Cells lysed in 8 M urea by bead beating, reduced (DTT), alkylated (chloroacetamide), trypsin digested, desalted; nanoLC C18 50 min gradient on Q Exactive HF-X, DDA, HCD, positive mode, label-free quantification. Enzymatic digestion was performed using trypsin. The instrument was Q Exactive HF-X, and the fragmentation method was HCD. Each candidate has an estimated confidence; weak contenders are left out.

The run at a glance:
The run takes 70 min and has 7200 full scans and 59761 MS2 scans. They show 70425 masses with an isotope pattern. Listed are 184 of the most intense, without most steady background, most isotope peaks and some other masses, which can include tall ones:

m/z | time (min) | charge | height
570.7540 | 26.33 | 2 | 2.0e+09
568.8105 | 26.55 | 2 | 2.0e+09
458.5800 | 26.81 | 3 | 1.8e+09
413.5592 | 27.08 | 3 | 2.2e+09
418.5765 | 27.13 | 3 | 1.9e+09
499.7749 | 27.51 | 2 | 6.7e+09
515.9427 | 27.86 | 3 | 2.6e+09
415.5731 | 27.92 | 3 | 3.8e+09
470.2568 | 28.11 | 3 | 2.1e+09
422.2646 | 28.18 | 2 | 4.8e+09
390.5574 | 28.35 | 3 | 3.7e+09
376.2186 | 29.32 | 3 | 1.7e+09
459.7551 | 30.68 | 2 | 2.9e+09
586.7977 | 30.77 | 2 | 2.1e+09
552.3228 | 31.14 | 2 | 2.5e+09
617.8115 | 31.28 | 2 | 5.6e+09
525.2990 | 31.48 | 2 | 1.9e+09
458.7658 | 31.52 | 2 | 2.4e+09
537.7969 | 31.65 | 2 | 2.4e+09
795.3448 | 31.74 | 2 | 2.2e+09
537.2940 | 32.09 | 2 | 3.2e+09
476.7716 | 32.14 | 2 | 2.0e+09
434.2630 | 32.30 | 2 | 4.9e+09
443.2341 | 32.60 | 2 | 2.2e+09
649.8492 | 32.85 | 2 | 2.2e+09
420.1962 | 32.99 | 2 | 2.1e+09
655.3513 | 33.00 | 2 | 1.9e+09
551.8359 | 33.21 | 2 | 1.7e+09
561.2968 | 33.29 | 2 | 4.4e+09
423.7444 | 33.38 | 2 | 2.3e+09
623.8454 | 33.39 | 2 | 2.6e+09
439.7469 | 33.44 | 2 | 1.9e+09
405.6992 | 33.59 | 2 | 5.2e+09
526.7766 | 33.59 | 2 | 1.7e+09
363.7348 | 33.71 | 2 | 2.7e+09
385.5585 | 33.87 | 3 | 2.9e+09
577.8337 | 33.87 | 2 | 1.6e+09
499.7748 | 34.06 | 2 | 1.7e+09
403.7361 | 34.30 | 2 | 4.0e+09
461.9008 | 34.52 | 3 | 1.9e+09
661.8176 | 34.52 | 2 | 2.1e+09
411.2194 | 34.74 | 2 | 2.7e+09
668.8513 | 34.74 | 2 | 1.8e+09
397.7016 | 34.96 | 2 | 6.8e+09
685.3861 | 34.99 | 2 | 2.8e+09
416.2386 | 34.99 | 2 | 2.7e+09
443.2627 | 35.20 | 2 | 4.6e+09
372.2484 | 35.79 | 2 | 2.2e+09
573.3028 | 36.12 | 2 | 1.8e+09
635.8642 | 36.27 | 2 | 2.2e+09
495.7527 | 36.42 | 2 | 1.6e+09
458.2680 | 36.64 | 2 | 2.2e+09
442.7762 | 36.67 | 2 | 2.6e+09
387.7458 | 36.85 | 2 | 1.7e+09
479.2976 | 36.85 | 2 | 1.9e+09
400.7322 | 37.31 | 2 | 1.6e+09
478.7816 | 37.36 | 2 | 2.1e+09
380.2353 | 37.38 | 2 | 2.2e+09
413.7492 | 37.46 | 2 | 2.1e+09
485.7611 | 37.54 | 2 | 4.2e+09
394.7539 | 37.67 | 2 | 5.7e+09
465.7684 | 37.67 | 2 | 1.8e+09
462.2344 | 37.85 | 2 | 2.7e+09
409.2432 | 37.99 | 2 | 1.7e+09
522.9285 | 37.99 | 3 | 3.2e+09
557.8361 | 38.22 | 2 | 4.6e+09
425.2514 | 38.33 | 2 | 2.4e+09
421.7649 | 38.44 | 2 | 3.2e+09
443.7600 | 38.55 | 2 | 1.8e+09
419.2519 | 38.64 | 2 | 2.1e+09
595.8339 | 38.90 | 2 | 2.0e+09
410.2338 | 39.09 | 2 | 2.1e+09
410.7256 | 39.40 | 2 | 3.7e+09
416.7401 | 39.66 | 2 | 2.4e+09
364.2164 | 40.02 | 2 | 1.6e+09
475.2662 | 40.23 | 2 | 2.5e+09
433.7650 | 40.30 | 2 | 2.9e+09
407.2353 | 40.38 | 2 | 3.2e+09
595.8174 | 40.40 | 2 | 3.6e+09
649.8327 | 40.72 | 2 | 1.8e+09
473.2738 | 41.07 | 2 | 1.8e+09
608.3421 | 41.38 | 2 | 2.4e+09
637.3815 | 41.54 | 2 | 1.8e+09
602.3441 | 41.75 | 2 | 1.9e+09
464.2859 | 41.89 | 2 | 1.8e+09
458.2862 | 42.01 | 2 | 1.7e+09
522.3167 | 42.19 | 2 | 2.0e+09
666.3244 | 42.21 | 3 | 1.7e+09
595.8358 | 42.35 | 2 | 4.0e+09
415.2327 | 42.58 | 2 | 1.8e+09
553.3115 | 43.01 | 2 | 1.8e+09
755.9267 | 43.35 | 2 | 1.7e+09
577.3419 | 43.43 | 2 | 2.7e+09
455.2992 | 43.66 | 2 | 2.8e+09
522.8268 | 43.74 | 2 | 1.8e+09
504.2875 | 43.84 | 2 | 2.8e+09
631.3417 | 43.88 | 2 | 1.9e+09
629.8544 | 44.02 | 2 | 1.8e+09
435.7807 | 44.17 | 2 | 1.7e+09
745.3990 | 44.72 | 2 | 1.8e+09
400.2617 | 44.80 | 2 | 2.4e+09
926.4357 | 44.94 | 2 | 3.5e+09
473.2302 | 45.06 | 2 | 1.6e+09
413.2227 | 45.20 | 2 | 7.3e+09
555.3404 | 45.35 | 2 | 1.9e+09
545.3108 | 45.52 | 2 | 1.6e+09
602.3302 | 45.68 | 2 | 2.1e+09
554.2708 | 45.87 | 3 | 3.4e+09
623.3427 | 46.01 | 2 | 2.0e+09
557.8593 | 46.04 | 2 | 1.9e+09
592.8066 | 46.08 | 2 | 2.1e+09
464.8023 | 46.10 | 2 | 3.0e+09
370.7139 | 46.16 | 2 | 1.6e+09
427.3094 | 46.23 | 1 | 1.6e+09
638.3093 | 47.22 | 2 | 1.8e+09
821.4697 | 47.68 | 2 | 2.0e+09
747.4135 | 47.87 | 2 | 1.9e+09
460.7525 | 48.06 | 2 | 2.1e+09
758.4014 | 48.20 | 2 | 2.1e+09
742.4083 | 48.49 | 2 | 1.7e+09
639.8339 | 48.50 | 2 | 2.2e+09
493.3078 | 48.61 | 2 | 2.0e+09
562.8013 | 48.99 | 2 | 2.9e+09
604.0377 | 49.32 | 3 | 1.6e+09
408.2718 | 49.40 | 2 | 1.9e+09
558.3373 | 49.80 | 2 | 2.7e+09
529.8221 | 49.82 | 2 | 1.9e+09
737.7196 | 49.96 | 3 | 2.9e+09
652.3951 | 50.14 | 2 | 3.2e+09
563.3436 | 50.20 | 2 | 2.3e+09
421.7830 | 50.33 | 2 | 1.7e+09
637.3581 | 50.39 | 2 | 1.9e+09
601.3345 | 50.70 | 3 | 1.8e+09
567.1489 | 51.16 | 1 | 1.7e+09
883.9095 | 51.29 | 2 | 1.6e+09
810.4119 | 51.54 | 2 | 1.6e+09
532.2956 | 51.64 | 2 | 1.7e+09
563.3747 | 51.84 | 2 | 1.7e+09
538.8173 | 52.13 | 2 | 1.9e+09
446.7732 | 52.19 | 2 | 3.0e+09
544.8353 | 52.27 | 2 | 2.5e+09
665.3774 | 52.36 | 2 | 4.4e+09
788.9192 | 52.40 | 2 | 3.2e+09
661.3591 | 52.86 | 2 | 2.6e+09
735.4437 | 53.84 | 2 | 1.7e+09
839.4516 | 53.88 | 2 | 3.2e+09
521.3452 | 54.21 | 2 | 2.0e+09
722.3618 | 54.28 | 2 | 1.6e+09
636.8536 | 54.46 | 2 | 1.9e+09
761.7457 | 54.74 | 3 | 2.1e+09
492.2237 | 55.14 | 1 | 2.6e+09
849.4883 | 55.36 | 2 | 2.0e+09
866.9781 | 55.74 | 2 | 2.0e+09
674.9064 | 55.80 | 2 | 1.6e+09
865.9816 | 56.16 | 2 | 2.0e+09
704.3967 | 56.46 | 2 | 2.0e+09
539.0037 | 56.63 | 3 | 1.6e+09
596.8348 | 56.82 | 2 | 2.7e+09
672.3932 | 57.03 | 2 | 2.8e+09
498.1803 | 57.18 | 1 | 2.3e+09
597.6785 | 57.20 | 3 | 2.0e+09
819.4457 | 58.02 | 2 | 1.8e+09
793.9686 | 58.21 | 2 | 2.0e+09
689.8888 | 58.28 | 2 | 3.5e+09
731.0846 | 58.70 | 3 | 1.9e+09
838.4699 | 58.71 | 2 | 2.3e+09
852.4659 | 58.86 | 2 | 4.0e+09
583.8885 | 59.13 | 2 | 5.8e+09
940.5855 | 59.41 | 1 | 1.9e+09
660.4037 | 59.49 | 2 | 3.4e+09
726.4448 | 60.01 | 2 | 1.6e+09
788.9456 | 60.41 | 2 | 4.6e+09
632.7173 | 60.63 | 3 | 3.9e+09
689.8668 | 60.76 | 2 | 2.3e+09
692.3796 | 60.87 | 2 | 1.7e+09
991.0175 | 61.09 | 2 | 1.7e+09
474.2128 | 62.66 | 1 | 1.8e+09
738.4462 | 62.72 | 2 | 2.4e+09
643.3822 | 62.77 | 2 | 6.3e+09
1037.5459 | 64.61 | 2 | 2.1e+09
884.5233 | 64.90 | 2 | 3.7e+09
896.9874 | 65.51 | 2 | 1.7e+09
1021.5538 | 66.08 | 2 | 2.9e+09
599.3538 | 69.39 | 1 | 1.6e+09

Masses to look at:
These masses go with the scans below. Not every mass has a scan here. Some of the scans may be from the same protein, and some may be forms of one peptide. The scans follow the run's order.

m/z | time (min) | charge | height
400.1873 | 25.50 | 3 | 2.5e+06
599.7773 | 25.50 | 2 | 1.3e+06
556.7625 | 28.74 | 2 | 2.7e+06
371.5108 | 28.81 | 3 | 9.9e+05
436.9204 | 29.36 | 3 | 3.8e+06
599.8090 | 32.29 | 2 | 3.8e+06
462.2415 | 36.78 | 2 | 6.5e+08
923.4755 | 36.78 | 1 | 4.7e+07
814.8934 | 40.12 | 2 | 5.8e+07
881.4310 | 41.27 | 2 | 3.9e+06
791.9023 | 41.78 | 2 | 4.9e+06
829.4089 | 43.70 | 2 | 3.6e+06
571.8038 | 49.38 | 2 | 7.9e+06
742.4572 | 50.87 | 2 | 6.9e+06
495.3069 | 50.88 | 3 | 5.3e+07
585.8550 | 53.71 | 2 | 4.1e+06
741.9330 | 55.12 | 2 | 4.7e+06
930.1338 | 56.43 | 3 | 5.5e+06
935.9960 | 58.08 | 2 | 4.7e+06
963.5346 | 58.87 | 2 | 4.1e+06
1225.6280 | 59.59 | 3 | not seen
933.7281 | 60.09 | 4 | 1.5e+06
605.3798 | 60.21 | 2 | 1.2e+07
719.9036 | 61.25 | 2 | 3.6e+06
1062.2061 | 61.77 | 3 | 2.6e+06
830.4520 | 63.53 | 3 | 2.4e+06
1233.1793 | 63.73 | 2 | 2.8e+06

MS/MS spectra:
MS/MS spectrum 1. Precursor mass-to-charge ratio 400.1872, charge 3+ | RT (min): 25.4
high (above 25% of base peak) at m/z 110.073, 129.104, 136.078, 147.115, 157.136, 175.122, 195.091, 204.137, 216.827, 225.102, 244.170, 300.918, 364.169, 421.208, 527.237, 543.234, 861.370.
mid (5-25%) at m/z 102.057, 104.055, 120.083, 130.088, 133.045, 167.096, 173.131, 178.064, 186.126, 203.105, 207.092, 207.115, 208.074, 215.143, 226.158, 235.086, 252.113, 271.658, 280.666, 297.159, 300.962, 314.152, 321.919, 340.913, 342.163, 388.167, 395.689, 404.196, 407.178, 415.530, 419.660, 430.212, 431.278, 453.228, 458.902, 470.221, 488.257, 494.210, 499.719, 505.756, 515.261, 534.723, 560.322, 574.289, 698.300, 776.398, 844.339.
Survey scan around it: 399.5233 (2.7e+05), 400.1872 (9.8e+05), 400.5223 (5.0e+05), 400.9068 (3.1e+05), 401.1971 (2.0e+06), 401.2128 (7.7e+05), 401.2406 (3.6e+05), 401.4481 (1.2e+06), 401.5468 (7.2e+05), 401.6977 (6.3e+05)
Potential peptides:
1. LSHYGNYC(+57.02)GK, very high
Assignments:
110.073 → imm(H)
129.104 → y1-H2O
130.088 → y1-NH3
133.045 → imm(C(cam))
136.078 → imm(Y)
147.115 → y1
173.131 → a2
186.126 → y2-H2O
204.137 → y2
364.169 → y3
388.167 → int SHY
499.719 → y8++
527.237 → y4
534.723 → y9-NH3++
543.234 → y9++
698.300 → y6
844.339 → y7-NH3
861.370 → y7

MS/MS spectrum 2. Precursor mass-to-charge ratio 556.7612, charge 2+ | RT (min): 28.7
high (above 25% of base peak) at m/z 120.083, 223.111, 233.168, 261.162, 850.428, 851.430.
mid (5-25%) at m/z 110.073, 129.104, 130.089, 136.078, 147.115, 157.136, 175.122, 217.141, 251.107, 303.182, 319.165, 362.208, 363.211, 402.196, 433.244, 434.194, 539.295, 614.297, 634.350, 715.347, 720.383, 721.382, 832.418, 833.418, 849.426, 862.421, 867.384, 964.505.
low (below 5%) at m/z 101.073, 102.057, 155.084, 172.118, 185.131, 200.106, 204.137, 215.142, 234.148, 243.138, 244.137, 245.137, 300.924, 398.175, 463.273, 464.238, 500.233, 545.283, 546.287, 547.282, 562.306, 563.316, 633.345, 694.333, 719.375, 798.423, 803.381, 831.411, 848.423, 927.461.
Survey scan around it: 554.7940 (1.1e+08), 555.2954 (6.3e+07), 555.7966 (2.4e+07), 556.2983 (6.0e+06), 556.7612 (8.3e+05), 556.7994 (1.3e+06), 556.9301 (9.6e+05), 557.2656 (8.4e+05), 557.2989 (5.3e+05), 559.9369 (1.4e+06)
Potential peptides:
1. SYFTGTHN(+0.98)GK, moderate
Assignments:
110.073 → imm(H)
120.083 → imm(F)
129.104 → y1-H2O
130.089 → y1-NH3
136.078 → imm(Y)
147.115 → y1
204.137 → y2
223.111 → a2
251.107 → b2
319.165 → y3
398.175 → b3
614.297 → y6
715.347 → y7
862.421 → y8

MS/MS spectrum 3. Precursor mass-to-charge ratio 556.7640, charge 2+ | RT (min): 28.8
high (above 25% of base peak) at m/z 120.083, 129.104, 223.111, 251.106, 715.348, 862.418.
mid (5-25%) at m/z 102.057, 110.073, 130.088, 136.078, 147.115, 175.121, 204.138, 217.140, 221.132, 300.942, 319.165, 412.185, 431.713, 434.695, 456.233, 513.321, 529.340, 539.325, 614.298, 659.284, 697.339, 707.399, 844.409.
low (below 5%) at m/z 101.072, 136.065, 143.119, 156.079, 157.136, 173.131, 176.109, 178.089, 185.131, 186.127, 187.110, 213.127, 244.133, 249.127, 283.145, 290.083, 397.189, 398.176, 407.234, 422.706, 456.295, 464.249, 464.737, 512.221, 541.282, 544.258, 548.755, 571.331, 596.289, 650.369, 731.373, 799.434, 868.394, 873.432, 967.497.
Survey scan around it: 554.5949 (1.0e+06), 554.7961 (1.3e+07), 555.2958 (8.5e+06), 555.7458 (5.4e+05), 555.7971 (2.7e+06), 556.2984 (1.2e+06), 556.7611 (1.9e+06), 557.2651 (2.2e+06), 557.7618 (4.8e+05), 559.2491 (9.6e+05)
Potential peptides:
1. SYFTGTHN(+0.98)GK, very high
Assignments:
110.073 → imm(H)
120.083 → imm(F)
129.104 → y1-H2O
130.088 → y1-NH3
136.078 → imm(Y)
147.115 → y1
186.127 → y2-H2O
187.110 → y2-NH3
204.138 → y2
221.132 → int FT-CO
223.111 → a2
249.127 → int FT
251.106 → b2
319.165 → y3
397.189 → int TGTH
398.176 → b3
422.706 → y8-H2O++
431.713 → y8++
596.289 → y6-H2O
614.298 → y6
697.339 → y7-H2O
715.348 → y7
844.409 → y8-H2O
862.418 → y8

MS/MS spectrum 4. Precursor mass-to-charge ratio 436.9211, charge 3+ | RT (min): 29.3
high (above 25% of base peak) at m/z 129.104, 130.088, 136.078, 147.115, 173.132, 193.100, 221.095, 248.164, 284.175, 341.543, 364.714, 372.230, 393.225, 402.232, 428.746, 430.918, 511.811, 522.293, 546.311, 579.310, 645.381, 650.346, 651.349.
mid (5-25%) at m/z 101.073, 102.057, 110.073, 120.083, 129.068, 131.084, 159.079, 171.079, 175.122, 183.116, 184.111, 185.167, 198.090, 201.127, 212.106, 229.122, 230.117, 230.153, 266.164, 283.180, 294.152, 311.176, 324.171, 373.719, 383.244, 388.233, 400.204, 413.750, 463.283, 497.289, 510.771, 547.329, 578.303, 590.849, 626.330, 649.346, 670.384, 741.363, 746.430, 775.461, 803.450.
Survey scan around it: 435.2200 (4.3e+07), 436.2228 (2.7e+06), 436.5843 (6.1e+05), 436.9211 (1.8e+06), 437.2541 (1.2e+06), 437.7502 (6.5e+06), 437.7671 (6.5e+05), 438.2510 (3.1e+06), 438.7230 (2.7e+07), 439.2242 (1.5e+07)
Potential peptides:
1. QSAPVRPPVETK, very high
Assignments:
101.073 → a1
102.057 → imm(E)
129.104 → y1-H2O
130.088 → y1-NH3
147.115 → y1
198.090 → b2-H2O
230.153 → y2-H2O
248.164 → y2
341.543 → y9+++
413.750 → y7++
430.918 → precursor-H2O+++
463.283 → y8++
511.811 → y9++
522.293 → b10-H2O++
547.329 → y10++
590.849 → y11++
670.384 → y6

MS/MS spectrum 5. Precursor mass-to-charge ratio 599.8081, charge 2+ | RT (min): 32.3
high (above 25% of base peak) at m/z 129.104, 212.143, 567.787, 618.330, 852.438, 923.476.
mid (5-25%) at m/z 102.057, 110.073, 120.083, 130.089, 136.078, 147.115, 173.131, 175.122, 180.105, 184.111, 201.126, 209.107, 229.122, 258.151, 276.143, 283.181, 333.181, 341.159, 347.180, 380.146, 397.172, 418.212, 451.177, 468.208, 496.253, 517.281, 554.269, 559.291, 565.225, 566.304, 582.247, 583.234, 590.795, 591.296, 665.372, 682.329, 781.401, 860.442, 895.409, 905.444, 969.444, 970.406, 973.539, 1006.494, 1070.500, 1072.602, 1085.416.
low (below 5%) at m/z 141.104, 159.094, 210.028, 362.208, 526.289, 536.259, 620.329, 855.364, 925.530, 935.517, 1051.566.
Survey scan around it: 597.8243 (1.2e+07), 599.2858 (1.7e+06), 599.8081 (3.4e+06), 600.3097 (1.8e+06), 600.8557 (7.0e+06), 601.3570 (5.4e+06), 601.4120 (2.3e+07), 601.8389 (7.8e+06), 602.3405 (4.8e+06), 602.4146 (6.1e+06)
Potential peptides:
1. M(+15.99)KAAVWYGEK, very high
Assignments:
102.057 → imm(E)
129.104 → y1-H2O
130.089 → y1-NH3
136.078 → imm(Y)
147.115 → y1
159.094 → imm(W)
212.143 → b2-CH4SO
258.151 → y2-H2O
276.143 → b2
283.181 → b3-CH4SO
333.181 → y3
347.180 → b3
496.253 → y4
517.281 → b5
526.289 → y9++
591.296 → precursor-NH3++
682.329 → y5
781.401 → y6
852.438 → y7
905.444 → b8-H2O
923.476 → y8
1051.566 → y9

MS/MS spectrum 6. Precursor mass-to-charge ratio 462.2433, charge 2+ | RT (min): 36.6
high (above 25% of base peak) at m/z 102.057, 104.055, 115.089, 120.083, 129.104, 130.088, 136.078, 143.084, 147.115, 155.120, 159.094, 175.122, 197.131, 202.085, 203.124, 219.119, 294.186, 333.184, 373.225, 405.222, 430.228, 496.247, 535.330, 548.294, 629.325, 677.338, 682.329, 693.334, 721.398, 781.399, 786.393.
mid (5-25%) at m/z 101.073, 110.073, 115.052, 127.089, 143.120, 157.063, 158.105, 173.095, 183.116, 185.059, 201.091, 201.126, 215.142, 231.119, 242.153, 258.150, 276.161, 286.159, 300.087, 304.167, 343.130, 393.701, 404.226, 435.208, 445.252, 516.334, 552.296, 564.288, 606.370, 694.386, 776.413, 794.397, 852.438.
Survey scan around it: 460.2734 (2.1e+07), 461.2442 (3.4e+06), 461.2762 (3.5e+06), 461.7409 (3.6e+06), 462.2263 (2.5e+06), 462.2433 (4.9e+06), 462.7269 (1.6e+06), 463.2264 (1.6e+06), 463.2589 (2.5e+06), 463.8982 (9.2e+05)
Relative to scan 5, the neutral mass is about 275.13 Da lighter. Shared peaks include scan 5's y1, y3, y4, y5, y6 and y7. Moved by the same mass: that scan's b5 to 242.153 (b3 here).
Potential peptides:
1. AAVWYGEK, very high
Assignments:
102.057 → imm(E)
115.089 → a2
129.104 → y1-H2O
130.088 → y1-NH3
136.078 → imm(Y)
143.084 → b2
147.115 → y1
159.094 → imm(W)
242.153 → b3
258.150 → y2-H2O
276.161 → y2
333.184 → y3
496.247 → y4
682.329 → y5
781.399 → y6
852.438 → y7

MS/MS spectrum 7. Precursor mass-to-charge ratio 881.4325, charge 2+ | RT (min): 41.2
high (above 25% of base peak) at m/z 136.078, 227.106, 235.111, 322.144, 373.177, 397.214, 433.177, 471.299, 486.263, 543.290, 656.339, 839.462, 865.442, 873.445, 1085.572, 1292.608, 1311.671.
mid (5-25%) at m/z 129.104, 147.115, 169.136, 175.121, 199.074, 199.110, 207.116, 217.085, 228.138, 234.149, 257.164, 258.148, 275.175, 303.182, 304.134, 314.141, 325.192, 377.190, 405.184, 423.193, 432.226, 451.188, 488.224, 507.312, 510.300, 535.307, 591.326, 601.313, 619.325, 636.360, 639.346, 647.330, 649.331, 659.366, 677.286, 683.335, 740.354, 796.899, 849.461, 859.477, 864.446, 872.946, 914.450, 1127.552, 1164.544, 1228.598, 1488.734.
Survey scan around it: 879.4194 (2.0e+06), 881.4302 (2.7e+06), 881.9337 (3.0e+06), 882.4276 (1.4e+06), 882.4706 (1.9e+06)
Potential peptides:
1. YASEPEPESINIEQR, very high
Assignments:
136.078 → imm(Y)
175.121 → y1
199.074 → int SE-H2O
199.110 → int EP-CO
207.116 → a2
217.085 → int SE
227.106 → int EP
228.138 → int IN
235.111 → b2
303.182 → y2
304.134 → b3-H2O
314.141 → int SEP
322.144 → b3
423.193 → a4
432.226 → y3
433.177 → b4-H2O
451.188 → b4
543.290 → y9++
647.330 → y11-H2O++
656.339 → y11++
677.286 → b6
859.477 → y7
1085.572 → y9
1311.671 → y11

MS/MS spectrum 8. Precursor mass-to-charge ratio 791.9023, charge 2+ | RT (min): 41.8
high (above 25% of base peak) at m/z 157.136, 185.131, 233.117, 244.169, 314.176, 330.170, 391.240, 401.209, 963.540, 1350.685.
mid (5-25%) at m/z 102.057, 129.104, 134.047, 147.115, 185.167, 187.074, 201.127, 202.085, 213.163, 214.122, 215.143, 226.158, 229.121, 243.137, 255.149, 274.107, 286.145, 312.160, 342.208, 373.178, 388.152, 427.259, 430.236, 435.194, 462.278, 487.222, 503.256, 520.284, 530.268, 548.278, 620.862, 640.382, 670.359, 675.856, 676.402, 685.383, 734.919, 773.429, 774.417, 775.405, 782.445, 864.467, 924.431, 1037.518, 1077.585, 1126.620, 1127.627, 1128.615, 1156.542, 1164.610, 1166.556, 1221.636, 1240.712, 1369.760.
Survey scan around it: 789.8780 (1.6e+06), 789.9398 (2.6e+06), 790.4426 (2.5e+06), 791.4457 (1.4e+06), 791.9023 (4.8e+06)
Potential peptides:
1. ALELGATHAVNSGEVD, very high
Assignments:
102.057 → imm(E)
134.047 → y1
157.136 → a2
185.131 → b2
233.117 → y2
274.107 → int SGE
286.145 → int GEV
314.176 → b3
373.178 → int SGEV
388.152 → int NSGE
427.259 → b4
864.467 → b9
963.540 → b10
1077.585 → b11
1156.542 → y12
1164.610 → b12
1221.636 → b13
1350.685 → b14

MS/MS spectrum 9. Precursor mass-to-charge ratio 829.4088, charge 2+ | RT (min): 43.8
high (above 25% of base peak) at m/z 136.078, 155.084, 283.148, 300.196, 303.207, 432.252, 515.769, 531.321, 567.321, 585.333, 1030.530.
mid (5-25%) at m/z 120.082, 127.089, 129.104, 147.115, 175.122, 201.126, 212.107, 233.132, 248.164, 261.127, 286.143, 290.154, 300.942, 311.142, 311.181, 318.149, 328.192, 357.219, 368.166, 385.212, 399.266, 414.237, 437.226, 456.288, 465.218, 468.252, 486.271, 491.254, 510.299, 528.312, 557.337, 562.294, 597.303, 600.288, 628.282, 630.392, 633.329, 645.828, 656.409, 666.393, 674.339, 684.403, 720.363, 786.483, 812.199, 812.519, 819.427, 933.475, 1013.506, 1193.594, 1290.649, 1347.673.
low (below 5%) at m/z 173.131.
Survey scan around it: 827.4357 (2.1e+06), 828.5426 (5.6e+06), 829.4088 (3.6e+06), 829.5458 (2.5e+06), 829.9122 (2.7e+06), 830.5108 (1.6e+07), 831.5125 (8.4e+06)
Potential peptides:
1. YFGPYPNVSAANETK, very high
Assignments:
120.082 → imm(F)
129.104 → y1-H2O
136.078 → imm(Y)
147.115 → y1
248.164 → y2
283.148 → a2
311.142 → b2
318.149 → int GPY
368.166 → b3
437.226 → a4
465.218 → b4
491.254 → y4
515.769 → y10++
562.294 → y5
597.303 → y11++
600.288 → a5
628.282 → b5
633.329 → y6
645.828 → y12++
674.339 → y13++
720.363 → y7
819.427 → y8
933.475 → y9
1013.506 → y10-NH3
1030.530 → y10
1193.594 → y11
1290.649 → y12
1347.673 → y13

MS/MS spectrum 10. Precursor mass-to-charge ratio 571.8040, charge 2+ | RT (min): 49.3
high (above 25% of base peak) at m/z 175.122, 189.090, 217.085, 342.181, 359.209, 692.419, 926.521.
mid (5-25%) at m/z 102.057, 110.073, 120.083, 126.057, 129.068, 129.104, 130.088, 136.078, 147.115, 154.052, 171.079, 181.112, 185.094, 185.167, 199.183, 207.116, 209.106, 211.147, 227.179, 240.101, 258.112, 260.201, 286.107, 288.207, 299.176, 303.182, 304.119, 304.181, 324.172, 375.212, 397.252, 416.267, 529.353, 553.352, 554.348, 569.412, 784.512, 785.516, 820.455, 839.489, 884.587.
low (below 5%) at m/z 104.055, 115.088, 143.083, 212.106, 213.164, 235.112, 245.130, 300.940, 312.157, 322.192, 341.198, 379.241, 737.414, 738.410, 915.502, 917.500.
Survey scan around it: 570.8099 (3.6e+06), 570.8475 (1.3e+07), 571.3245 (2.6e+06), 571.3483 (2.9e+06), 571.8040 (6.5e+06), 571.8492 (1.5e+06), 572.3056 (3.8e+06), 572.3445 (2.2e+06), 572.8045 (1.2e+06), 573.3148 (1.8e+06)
Potential peptides:
1. SESFYLLQR, very high
Assignments:
102.057 → imm(E)
120.083 → imm(F)
136.078 → imm(Y)
175.122 → y1
189.090 → a2
217.085 → b2
286.107 → b3-H2O
303.182 → y2
304.119 → b3
416.267 → y3
529.353 → y4
692.419 → y5
839.489 → y6
926.521 → y7

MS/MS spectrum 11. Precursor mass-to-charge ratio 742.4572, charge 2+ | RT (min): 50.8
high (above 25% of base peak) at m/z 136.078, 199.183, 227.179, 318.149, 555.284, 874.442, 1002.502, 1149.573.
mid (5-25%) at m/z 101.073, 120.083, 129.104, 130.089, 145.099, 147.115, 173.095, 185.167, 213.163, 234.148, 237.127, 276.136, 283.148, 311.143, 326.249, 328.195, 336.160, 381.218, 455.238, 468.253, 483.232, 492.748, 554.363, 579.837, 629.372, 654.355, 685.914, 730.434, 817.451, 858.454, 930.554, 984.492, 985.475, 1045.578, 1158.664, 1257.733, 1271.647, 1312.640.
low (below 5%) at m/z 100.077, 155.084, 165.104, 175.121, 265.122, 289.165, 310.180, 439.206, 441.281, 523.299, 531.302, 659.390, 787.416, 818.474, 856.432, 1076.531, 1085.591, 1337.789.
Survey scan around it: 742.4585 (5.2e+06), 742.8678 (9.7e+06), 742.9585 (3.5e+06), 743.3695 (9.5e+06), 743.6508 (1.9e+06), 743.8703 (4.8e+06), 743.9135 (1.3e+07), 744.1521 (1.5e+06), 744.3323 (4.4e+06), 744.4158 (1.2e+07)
Potential peptides:
1. IIVLDLSANRLEK, very high
Assignments:
129.104 → y1-H2O
130.089 → y1-NH3
147.115 → y1
199.183 → a2
227.179 → b2
326.249 → b3
554.363 → b5
579.837 → y10++
629.372 → y11++
659.390 → y5
685.914 → y12++
730.434 → y6
930.554 → y8
1045.578 → y9
1158.664 → y10
1257.733 → y11
1337.789 → b12

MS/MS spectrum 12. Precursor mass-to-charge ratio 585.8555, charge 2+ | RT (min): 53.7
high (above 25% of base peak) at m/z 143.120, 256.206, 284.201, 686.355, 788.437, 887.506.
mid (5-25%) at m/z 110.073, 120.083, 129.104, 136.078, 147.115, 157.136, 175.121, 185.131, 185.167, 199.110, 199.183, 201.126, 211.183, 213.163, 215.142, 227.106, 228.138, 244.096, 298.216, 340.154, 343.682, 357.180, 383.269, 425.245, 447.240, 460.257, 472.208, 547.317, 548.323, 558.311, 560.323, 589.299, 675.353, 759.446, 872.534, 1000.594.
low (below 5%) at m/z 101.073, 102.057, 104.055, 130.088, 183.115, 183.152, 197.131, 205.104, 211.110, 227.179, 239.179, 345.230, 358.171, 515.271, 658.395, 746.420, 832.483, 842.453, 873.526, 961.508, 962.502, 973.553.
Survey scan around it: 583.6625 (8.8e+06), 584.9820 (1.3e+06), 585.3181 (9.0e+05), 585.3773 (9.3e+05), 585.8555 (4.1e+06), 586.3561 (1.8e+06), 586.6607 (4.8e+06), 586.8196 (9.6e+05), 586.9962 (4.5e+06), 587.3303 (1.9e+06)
Potential peptides:
1. (+57.02)-IIVLDLSANR, moderate
Assignments:
143.120 → a1
175.121 → y1
183.115 → int LS-H2O
185.167 → int IV-CO
201.126 → int LS
213.163 → int IV
256.206 → a2
284.201 → b2
383.269 → b3
447.240 → y4
560.323 → y5
675.353 → y6
788.437 → y7
887.506 → y8
1000.594 → y9

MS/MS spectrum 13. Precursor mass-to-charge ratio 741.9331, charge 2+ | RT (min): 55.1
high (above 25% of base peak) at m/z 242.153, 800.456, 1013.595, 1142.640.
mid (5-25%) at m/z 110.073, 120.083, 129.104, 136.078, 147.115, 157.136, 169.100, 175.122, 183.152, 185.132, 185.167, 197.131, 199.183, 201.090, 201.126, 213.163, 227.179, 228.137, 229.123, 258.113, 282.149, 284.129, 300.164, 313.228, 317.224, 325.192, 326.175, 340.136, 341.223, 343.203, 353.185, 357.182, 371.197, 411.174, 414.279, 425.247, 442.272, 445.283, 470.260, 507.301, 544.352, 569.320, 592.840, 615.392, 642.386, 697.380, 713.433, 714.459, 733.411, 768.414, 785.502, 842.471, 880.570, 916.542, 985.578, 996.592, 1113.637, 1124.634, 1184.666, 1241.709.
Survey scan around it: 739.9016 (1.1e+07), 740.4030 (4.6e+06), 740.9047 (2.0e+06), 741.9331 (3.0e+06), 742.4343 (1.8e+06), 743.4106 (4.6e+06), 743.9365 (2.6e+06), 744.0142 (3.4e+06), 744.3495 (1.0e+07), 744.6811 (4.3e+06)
Potential peptides:
1. GALVEPMAVAVQAVK, very high
Assignments:
129.104 → y1-H2O
147.115 → y1
157.136 → int AL-CO
185.132 → int AL
185.167 → int LV-CO
201.126 → int VE-CO
213.163 → int LV
228.137 → int VQ
229.123 → int VE
242.153 → b3
313.228 → a4
317.224 → y3
326.175 → int VEP
341.223 → b4
445.283 → y4
507.301 → y10++
544.352 → y5
569.320 → int PMAVAV
615.392 → y6
714.459 → y7
733.411 → precursor-NH3++
785.502 → y8
916.542 → y9
1013.595 → y10
1124.634 → y11-H2O
1142.640 → y11
1241.709 → y12

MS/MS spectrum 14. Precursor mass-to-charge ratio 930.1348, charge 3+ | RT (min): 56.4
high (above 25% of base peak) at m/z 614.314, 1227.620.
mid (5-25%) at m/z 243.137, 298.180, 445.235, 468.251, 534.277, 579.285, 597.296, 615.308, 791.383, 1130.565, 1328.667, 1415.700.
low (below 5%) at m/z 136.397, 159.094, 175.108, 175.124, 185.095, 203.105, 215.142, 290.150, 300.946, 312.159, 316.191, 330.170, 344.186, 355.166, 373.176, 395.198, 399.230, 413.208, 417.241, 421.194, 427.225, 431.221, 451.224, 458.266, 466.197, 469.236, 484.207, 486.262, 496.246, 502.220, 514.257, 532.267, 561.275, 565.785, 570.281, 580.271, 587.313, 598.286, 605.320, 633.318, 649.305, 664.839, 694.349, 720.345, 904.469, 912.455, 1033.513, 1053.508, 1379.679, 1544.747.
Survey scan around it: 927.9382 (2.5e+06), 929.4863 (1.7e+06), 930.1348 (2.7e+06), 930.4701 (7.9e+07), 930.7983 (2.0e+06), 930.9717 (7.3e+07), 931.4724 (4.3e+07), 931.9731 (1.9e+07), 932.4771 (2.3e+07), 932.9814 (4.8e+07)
Potential peptides:
1. VAWAGIC(+57.02)GSDLHEYQEGPVFIPVDK picked at isotope +1, low
2. EAYGIVLAPQYSGFSTQSYHSRAQK, very low
Different peptides fit this precursor.
Assignments, assuming the first:
159.094 → imm(W)
344.186 → y3-NH3
458.266 → y4

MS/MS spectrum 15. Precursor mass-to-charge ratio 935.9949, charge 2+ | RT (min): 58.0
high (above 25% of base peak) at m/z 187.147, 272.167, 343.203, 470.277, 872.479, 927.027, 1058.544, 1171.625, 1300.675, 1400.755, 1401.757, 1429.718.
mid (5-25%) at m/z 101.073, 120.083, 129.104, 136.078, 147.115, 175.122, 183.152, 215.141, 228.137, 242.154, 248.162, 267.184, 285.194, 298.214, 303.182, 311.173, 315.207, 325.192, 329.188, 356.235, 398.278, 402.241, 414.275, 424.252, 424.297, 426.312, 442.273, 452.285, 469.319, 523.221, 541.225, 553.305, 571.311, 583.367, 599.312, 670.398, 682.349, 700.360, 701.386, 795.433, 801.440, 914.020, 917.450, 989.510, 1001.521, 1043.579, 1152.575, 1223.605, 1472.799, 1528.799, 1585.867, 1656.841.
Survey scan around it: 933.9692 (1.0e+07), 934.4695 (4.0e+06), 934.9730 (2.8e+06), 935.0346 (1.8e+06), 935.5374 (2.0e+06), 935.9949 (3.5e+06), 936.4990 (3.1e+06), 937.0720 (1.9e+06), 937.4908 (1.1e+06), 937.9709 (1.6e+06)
Potential peptides:
1. TIGAVEELGEAMSIPTPR, very high
Assignments:
175.122 → y1
187.147 → a2
215.141 → b2
228.137 → int GAV
242.154 → int IGA
272.167 → b3
315.207 → a4
325.192 → b4-H2O
343.203 → b4
414.275 → a5
442.273 → b5
470.277 → y4
553.305 → b6-H2O
571.311 → b6
583.367 → y5
670.398 → y6
682.349 → b7-H2O
700.360 → b7
795.433 → b8-H2O
801.440 → y7
872.479 → y8
1001.521 → y9
1058.544 → y10
1171.625 → y11
1300.675 → y12
1429.718 → y13
1528.799 → y14
1656.841 → y16

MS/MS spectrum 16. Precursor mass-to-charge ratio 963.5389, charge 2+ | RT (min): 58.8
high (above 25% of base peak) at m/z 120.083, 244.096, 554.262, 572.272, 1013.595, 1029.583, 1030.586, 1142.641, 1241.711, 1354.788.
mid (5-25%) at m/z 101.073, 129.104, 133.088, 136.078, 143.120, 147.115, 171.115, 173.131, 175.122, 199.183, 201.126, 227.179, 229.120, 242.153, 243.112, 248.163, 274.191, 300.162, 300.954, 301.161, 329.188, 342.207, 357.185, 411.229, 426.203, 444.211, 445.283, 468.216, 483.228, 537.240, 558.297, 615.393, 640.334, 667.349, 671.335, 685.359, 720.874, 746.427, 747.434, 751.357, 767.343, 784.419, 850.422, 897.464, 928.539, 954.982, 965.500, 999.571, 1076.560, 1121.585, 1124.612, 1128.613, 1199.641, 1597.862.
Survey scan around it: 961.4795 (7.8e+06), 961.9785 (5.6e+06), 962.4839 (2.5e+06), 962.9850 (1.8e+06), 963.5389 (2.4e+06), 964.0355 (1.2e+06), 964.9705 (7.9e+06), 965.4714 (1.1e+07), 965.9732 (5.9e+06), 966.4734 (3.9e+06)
Against scan 13, this peptide measures about 443.21 Da heavier. Shared peaks include that scan's y1, y4, y6, y10, y11 and y12. Moved by the same mass: that scan's b3 to 685.359 (b7 here), b4 to 784.419 (b8 here).
Potential peptides:
1. SLQDGALVEPMAVAVQAVK, very high
Assignments:
101.073 → imm(Q)
129.104 → y1-H2O
143.120 → int AV-CO
147.115 → y1
171.115 → int AV
173.131 → a2
201.126 → b2
229.120 → int VE
242.153 → int LQ
244.096 → int QD
329.188 → b3
342.207 → int LVE
426.203 → b4-H2O
444.211 → b4
445.283 → y4
483.228 → b5-H2O
554.262 → b6-H2O
572.272 → b6
615.393 → y6
667.349 → b7-H2O
685.359 → b7
784.419 → b8
1013.595 → y10
1124.612 → y11-H2O
1142.641 → y11
1241.711 → y12
1354.788 → y13
1597.862 → y16

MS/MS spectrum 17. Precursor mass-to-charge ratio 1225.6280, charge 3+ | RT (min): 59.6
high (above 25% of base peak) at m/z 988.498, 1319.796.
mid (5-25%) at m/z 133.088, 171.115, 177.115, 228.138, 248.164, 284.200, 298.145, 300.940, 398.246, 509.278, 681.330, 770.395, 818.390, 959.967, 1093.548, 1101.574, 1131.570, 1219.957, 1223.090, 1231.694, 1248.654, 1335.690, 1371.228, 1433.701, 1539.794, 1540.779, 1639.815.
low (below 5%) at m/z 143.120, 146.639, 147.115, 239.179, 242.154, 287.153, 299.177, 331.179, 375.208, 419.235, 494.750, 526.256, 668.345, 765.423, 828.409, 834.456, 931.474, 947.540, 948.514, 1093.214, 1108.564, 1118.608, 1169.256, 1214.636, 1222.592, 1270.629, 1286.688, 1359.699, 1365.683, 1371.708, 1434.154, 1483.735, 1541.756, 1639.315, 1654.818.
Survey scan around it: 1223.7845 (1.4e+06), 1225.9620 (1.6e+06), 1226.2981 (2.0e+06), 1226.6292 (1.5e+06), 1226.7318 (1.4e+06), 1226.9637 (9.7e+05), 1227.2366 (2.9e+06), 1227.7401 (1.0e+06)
Potential peptides:
1. VAINPTLTHGNLPEALDTYDGFSFIGLHGDGGFTK, very high
Assignments:
143.120 → a2
147.115 → y1
171.115 → b2
228.138 → int IN
248.164 → y2
284.200 → b3
298.145 → int PEA
299.177 → int AIN
398.246 → b4
494.750 → y10++
509.278 → y5
526.256 → int PEALD
668.345 → y13++
681.330 → y7
770.395 → y15++
818.390 → y8
931.474 → y9
947.540 → b9
959.967 → y18++
988.498 → y10
1101.574 → y11
1118.608 → b11
1219.957 → precursor-NH3+++
1222.592 → y23++
1223.090 → y23++ iso1
1231.694 → b12
1248.654 → y12
1270.629 → y24-NH3++
1335.690 → y13
1483.735 → y28++
1539.794 → y15
1639.315 → y31++
1639.815 → y31++ iso1
1654.818 → y16

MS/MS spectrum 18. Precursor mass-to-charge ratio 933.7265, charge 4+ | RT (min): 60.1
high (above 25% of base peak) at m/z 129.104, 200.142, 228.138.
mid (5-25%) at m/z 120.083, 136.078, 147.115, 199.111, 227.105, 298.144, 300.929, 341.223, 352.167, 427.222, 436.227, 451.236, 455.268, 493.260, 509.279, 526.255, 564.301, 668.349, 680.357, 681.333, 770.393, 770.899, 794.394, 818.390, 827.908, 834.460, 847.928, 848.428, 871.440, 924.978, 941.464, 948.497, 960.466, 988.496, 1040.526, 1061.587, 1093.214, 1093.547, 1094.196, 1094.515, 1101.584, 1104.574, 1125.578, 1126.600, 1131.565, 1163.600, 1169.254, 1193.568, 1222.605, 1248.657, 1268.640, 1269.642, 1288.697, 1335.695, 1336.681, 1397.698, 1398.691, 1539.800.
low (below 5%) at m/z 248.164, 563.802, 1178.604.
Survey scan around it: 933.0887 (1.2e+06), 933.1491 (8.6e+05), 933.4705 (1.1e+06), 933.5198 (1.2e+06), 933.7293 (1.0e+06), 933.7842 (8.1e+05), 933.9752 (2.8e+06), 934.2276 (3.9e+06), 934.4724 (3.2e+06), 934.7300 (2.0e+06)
Relative to scan 17, the neutral mass is about 57.01 Da heavier. Recurring here: that scan's y7, y8, y10, y11, y12, y13, y13++ and y15++. Moved by the same mass: scan 17's b2 to 228.138, b3 to 341.223, b4 to 455.268.
Potential peptides:
1. (+57.02)-VAINPTLTHGNLPEALDTYDGFSFIGLHGDGGFTK, moderate
Assignments:
120.083 → imm(F)
129.104 → a1
136.078 → imm(Y)
147.115 → y1
199.111 → int PT
200.142 → a2
227.105 → int PE
228.138 → b2
248.164 → y2
298.144 → int PEA
341.223 → b3
455.268 → b4
509.279 → y5
526.255 → int PEALD
668.349 → y13++
681.333 → y7
770.393 → y15++
770.899 → y15++ iso1
818.390 → y8
827.908 → y16++
988.496 → y10
1061.587 → b10
1093.214 → y31+++
1093.547 → y31+++ iso1
1101.584 → y11
1125.578 → b21++
1248.657 → y12
1335.695 → y13

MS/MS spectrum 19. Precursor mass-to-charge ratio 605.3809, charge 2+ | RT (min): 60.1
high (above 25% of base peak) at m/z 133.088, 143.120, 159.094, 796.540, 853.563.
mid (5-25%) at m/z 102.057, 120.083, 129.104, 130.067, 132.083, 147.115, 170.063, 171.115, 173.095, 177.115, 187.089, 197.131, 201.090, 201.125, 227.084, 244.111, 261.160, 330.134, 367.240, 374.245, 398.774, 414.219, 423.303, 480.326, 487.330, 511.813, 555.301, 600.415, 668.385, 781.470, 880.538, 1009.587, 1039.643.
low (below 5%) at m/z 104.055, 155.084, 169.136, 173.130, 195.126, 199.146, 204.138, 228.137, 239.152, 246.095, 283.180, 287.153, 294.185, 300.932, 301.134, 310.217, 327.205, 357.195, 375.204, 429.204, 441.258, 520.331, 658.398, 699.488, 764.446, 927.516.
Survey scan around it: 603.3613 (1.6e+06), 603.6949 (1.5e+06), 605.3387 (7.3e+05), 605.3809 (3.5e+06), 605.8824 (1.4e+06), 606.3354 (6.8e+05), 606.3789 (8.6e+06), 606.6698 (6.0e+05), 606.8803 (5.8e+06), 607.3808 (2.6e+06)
Potential peptides:
1. GLWGPVIIIGGK, very high
Assignments:
129.104 → y1-H2O
143.120 → a2
147.115 → y1
155.084 → int GP
159.094 → imm(W)
169.136 → int PV-CO
171.115 → b2
197.131 → int PV
204.138 → y2
228.137 → int IGG
244.111 → int WG
261.160 → y3
310.217 → int PVI
357.195 → b3
367.240 → int GPVI
374.245 → y4
398.774 → y8++
414.219 → b4
423.303 → int PVII
487.330 → y5
511.813 → y10-NH3++
520.331 → y10++
600.415 → y6
699.488 → y7
796.540 → y8
853.563 → y9
1039.643 → y10
Apparently also in the isolation window: AEEVILNFFK [z=2] - b2 201.090, y2 294.185, b3 330.134, b4 429.204, y3 441.258, y4 555.301, y5 668.385, y6 781.470, y7 880.538, y8 1009.587

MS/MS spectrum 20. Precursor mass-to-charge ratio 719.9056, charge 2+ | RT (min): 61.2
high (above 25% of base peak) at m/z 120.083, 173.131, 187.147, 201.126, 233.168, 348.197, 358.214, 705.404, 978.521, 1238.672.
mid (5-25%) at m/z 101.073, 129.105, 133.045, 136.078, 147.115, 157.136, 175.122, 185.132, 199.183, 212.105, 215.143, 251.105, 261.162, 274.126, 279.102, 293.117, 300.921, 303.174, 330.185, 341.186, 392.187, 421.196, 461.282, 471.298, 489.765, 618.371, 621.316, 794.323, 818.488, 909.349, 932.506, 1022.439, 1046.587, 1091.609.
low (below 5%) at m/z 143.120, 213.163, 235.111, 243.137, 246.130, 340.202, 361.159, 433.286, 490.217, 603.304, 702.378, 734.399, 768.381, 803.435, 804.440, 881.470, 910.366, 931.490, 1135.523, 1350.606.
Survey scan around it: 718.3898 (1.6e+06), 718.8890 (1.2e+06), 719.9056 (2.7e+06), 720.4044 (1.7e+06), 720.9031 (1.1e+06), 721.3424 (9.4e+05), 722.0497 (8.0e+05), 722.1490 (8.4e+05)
Potential peptides:
1. TVFIC(+57.02)LSFLPNK, very high
Assignments:
120.083 → imm(F)
129.105 → y1-H2O
133.045 → imm(C(cam))
147.115 → y1
173.131 → a2
201.126 → b2
212.105 → int PN
235.111 → int SF
246.130 → int IC(+57.02)-CO
261.162 → y2
274.126 → int IC(+57.02)
330.185 → b3-H2O
340.202 → y3-H2O
341.186 → y3-NH3
348.197 → b3
358.214 → y3
361.159 → int C(+57.02)LS
421.196 → int FIC(+57.02)
433.286 → a4
461.282 → b4
471.298 → y4
489.765 → y8++
603.304 → b5-H2O
618.371 → y5
621.316 → b5
705.404 → y6
734.399 → b6
818.488 → y7
978.521 → y8
1091.609 → y9
1238.672 → y10

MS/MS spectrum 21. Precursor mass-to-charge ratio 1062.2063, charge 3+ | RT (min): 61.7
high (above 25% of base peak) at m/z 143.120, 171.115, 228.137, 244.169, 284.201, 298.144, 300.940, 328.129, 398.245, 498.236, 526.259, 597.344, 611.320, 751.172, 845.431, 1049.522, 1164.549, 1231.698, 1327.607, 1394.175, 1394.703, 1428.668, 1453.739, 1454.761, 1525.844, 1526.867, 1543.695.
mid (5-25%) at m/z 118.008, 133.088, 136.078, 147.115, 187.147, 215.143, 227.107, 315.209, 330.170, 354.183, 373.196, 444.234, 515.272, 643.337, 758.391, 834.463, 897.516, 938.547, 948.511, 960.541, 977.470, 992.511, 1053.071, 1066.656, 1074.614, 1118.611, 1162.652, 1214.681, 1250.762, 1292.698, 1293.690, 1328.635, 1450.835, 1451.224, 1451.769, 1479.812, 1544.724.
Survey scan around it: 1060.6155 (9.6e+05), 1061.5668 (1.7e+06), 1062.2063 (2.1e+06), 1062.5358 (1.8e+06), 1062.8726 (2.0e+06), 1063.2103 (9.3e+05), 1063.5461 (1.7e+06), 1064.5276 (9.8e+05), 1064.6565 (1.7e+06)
Compared with scan 17, the neutral mass is about 490.27 Da lighter. Recurring here: scan 17's b2, b3, b4, b11 and b12. Shifted by that mass: scan 17's y8 to 328.129 (y3 here), y10 to 498.236 (y5 here), y11 to 611.320 (y6 here), y12 to 758.391 (y7 here), y13 to 845.431 (y8 here).
Potential peptides:
1. VAINPTLTHGNLPEALDTYDGFSFIGLHGD, very high
Assignments:
136.078 → imm(Y)
143.120 → a2
171.115 → b2
284.201 → b3
298.144 → int PEA
328.129 → y3
330.170 → int LDT
398.245 → b4
498.236 → y5
526.259 → int PEALD
611.320 → y6
758.391 → y7
845.431 → y8
977.470 → y18++
992.511 → y9
1049.522 → y10
1118.611 → b11
1164.549 → y11
1214.681 → b12-NH3
1231.698 → b12
1327.607 → y12
1394.175 → y26++
1428.668 → y13
1451.224 → y27++
1543.695 → y14

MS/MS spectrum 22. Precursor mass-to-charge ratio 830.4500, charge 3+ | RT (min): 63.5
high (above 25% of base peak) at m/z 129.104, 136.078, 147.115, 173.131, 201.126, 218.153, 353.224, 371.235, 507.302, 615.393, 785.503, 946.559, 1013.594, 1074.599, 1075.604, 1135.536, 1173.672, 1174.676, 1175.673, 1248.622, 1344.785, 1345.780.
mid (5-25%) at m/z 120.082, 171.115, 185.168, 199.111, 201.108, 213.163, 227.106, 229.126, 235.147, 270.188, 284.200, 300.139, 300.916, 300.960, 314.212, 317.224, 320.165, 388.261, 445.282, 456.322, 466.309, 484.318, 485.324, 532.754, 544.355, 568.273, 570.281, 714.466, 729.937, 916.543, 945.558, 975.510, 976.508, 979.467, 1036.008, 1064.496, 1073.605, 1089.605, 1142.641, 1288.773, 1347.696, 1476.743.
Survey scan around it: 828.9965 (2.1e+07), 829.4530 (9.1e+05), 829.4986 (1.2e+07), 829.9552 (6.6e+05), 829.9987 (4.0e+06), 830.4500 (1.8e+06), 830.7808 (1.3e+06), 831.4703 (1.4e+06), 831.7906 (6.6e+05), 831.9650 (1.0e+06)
Relative to scan 16, the neutral mass is about 563.26 Da heavier. Recurring here: scan 16's y1, y4, y6, y10 and y11. Moved by the same mass: scan 16's b6 to 1135.536 (b11 here), b7 to 1248.622 (b12 here), b8 to 1347.696 (b13 here).
Potential peptides:
1. LPESLSLQDGALVEPMAVAVQAVK and an aluminium ion in place of three protons (+23.958 Da), position not fixed by the fragments, high
Assignments:
129.104 → y1-H2O
147.115 → y1
270.188 → int VAV
284.200 → int ALV
314.212 → int LSL
317.224 → y3
445.282 → y4
507.302 → y10++
544.355 → y5
615.393 → y6
714.466 → y7
785.503 → y8
916.543 → y9
975.510 → y19++
1013.594 → y10
1064.496 → b10
1135.536 → b11
1142.641 → y11
1248.622 → b12
1347.696 → b13
1476.743 → b14

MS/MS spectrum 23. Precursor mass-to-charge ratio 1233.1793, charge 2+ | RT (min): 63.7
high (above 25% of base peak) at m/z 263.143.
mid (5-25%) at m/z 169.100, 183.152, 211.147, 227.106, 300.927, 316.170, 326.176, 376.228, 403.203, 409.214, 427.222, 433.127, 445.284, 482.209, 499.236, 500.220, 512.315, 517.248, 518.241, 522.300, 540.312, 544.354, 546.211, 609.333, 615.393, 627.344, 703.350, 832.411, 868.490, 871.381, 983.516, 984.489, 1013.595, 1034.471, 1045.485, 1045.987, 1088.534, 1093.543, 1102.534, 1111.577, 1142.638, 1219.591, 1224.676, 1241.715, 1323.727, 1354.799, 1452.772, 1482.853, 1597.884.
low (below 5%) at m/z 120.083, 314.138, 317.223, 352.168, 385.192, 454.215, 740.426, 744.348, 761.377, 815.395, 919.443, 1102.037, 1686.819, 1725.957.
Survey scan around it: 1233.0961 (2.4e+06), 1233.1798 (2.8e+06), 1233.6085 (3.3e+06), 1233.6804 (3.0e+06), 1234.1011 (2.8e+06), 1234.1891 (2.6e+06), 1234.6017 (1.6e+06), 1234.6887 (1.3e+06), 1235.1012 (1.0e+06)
Against scan 22, this peptide measures about 23.98 Da lighter. Recurring here: that scan's y3, y4, y5, y6, y10 and y11. Moved by the same mass: scan 22's b13 to 1323.727, b14 to 1452.772.
Potential peptides:
1. LPESLSLQDGALVEPMAVAVQAVK, high
Assignments:
183.152 → a2
211.147 → b2
314.138 → int PES
317.223 → y3
326.176 → int VEP
409.214 → b4-H2O
427.222 → b4
445.284 → y4
512.315 → a5
522.300 → b5-H2O
540.312 → b5
544.354 → y5
609.333 → b6-H2O
615.393 → y6
627.344 → b6
740.426 → b7
868.490 → b8
983.516 → b9
1013.595 → y10
1111.577 → b11
1142.638 → y11
1224.676 → precursor-NH3++
1241.715 → y12
1323.727 → b13
1354.799 → y13
1452.772 → b14
1482.853 → y15
1597.884 → y16
1725.957 → y17

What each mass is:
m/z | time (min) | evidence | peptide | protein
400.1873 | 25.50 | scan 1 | LSHYGNYC(+57.02)GK | Phospholipase A2-like central domain-containing protein (A0A2X0RXP2)
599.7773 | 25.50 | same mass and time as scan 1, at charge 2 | LSHYGNYC(+57.02)GK | Phospholipase A2-like central domain-containing protein (A0A2X0RXP2)
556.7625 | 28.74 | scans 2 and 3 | SYFTGTHN(+0.98)GK | uvrC
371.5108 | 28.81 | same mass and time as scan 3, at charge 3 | SYFTGTHN(+0.98)GK | uvrC
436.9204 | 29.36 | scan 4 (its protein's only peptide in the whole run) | QSAPVRPPVETK | Uncharacterized protein (A0A1D2JWS9) (rests on one peptide)
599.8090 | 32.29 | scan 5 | M(+15.99)KAAVWYGEK | bdhA
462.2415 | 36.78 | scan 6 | AAVWYGEK | bdhA
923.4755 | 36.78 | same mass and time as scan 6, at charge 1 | AAVWYGEK | bdhA
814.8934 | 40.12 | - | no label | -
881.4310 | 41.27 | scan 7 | YASEPEPESINIEQR | Phospholipase A2-like central domain-containing protein (A0A2X0RXP2)
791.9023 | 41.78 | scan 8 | ALELGATHAVNSGEVD | bdhA
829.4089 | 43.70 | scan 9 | YFGPYPNVSAANETK | uvrC
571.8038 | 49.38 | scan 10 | SESFYLLQR | uvrC
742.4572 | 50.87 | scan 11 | IIVLDLSANRLEK | bdhA
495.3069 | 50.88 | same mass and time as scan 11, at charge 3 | IIVLDLSANRLEK | bdhA
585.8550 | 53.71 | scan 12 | (+57.02)-IIVLDLSANR (uncertain) | bdhA, if the peptide is right
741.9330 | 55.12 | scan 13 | GALVEPMAVAVQAVK | bdhA
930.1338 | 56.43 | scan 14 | VAWAGIC(+57.02)GSDLHEYQEGPVFIPVDK picked at isotope +1 (uncertain) | bdhA, if the peptide is right
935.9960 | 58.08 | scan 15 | TIGAVEELGEAMSIPTPR | uvrC
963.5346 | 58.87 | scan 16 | SLQDGALVEPMAVAVQAVK | bdhA
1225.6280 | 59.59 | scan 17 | VAINPTLTHGNLPEALDTYDGFSFIGLHGDGGFTK | bdhA
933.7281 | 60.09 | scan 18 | (+57.02)-VAINPTLTHGNLPEALDTYDGFSFIGLHGDGGFTK (uncertain) | bdhA, if the peptide is right
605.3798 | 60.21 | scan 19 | GLWGPVIIIGGK | Phospholipase A2-like central domain-containing protein (A0A2X0RXP2)
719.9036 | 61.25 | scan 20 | TVFIC(+57.02)LSFLPNK | Phospholipase A2-like central domain-containing protein (A0A2X0RXP2)
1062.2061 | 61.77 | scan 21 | VAINPTLTHGNLPEALDTYDGFSFIGLHGD | bdhA
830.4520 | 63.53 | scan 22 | LPESLSLQDGALVEPMAVAVQAVK with an aluminium ion in place of three protons (+23.958 Da); the site is not settled | bdhA
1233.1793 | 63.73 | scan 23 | LPESLSLQDGALVEPMAVAVQAVK | bdhA

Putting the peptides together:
- Scans 1, 7, 19 and 20: 4 peptides of Phospholipase A2-like central domain-containing protein (BTBSAS_310003, A0A2X0RXP2). These scans cover residues 14-25, 29-43, 112-123 and 125-134 of its 199 residues.
- Scans 3, 9, 10 and 15: 4 peptides of UvrABC system protein C (uvrC, A0A1D2JQY3). These scans cover residues 43-52, 125-139, 362-379 and 505-513 of its 590 residues. Scan 2 may belong here too.
- Scans 5, 6, 8, 11, 13, 16, 17, 21, 22 and 23: 9 peptides of Butanediol dehydrogenase (bdhA, A0A1D2L4Z9). These scans cover residues 1-10, 92-126, 138-161 and 195-223 of its 349 residues. Scans 12, 14 and 18 may belong here too.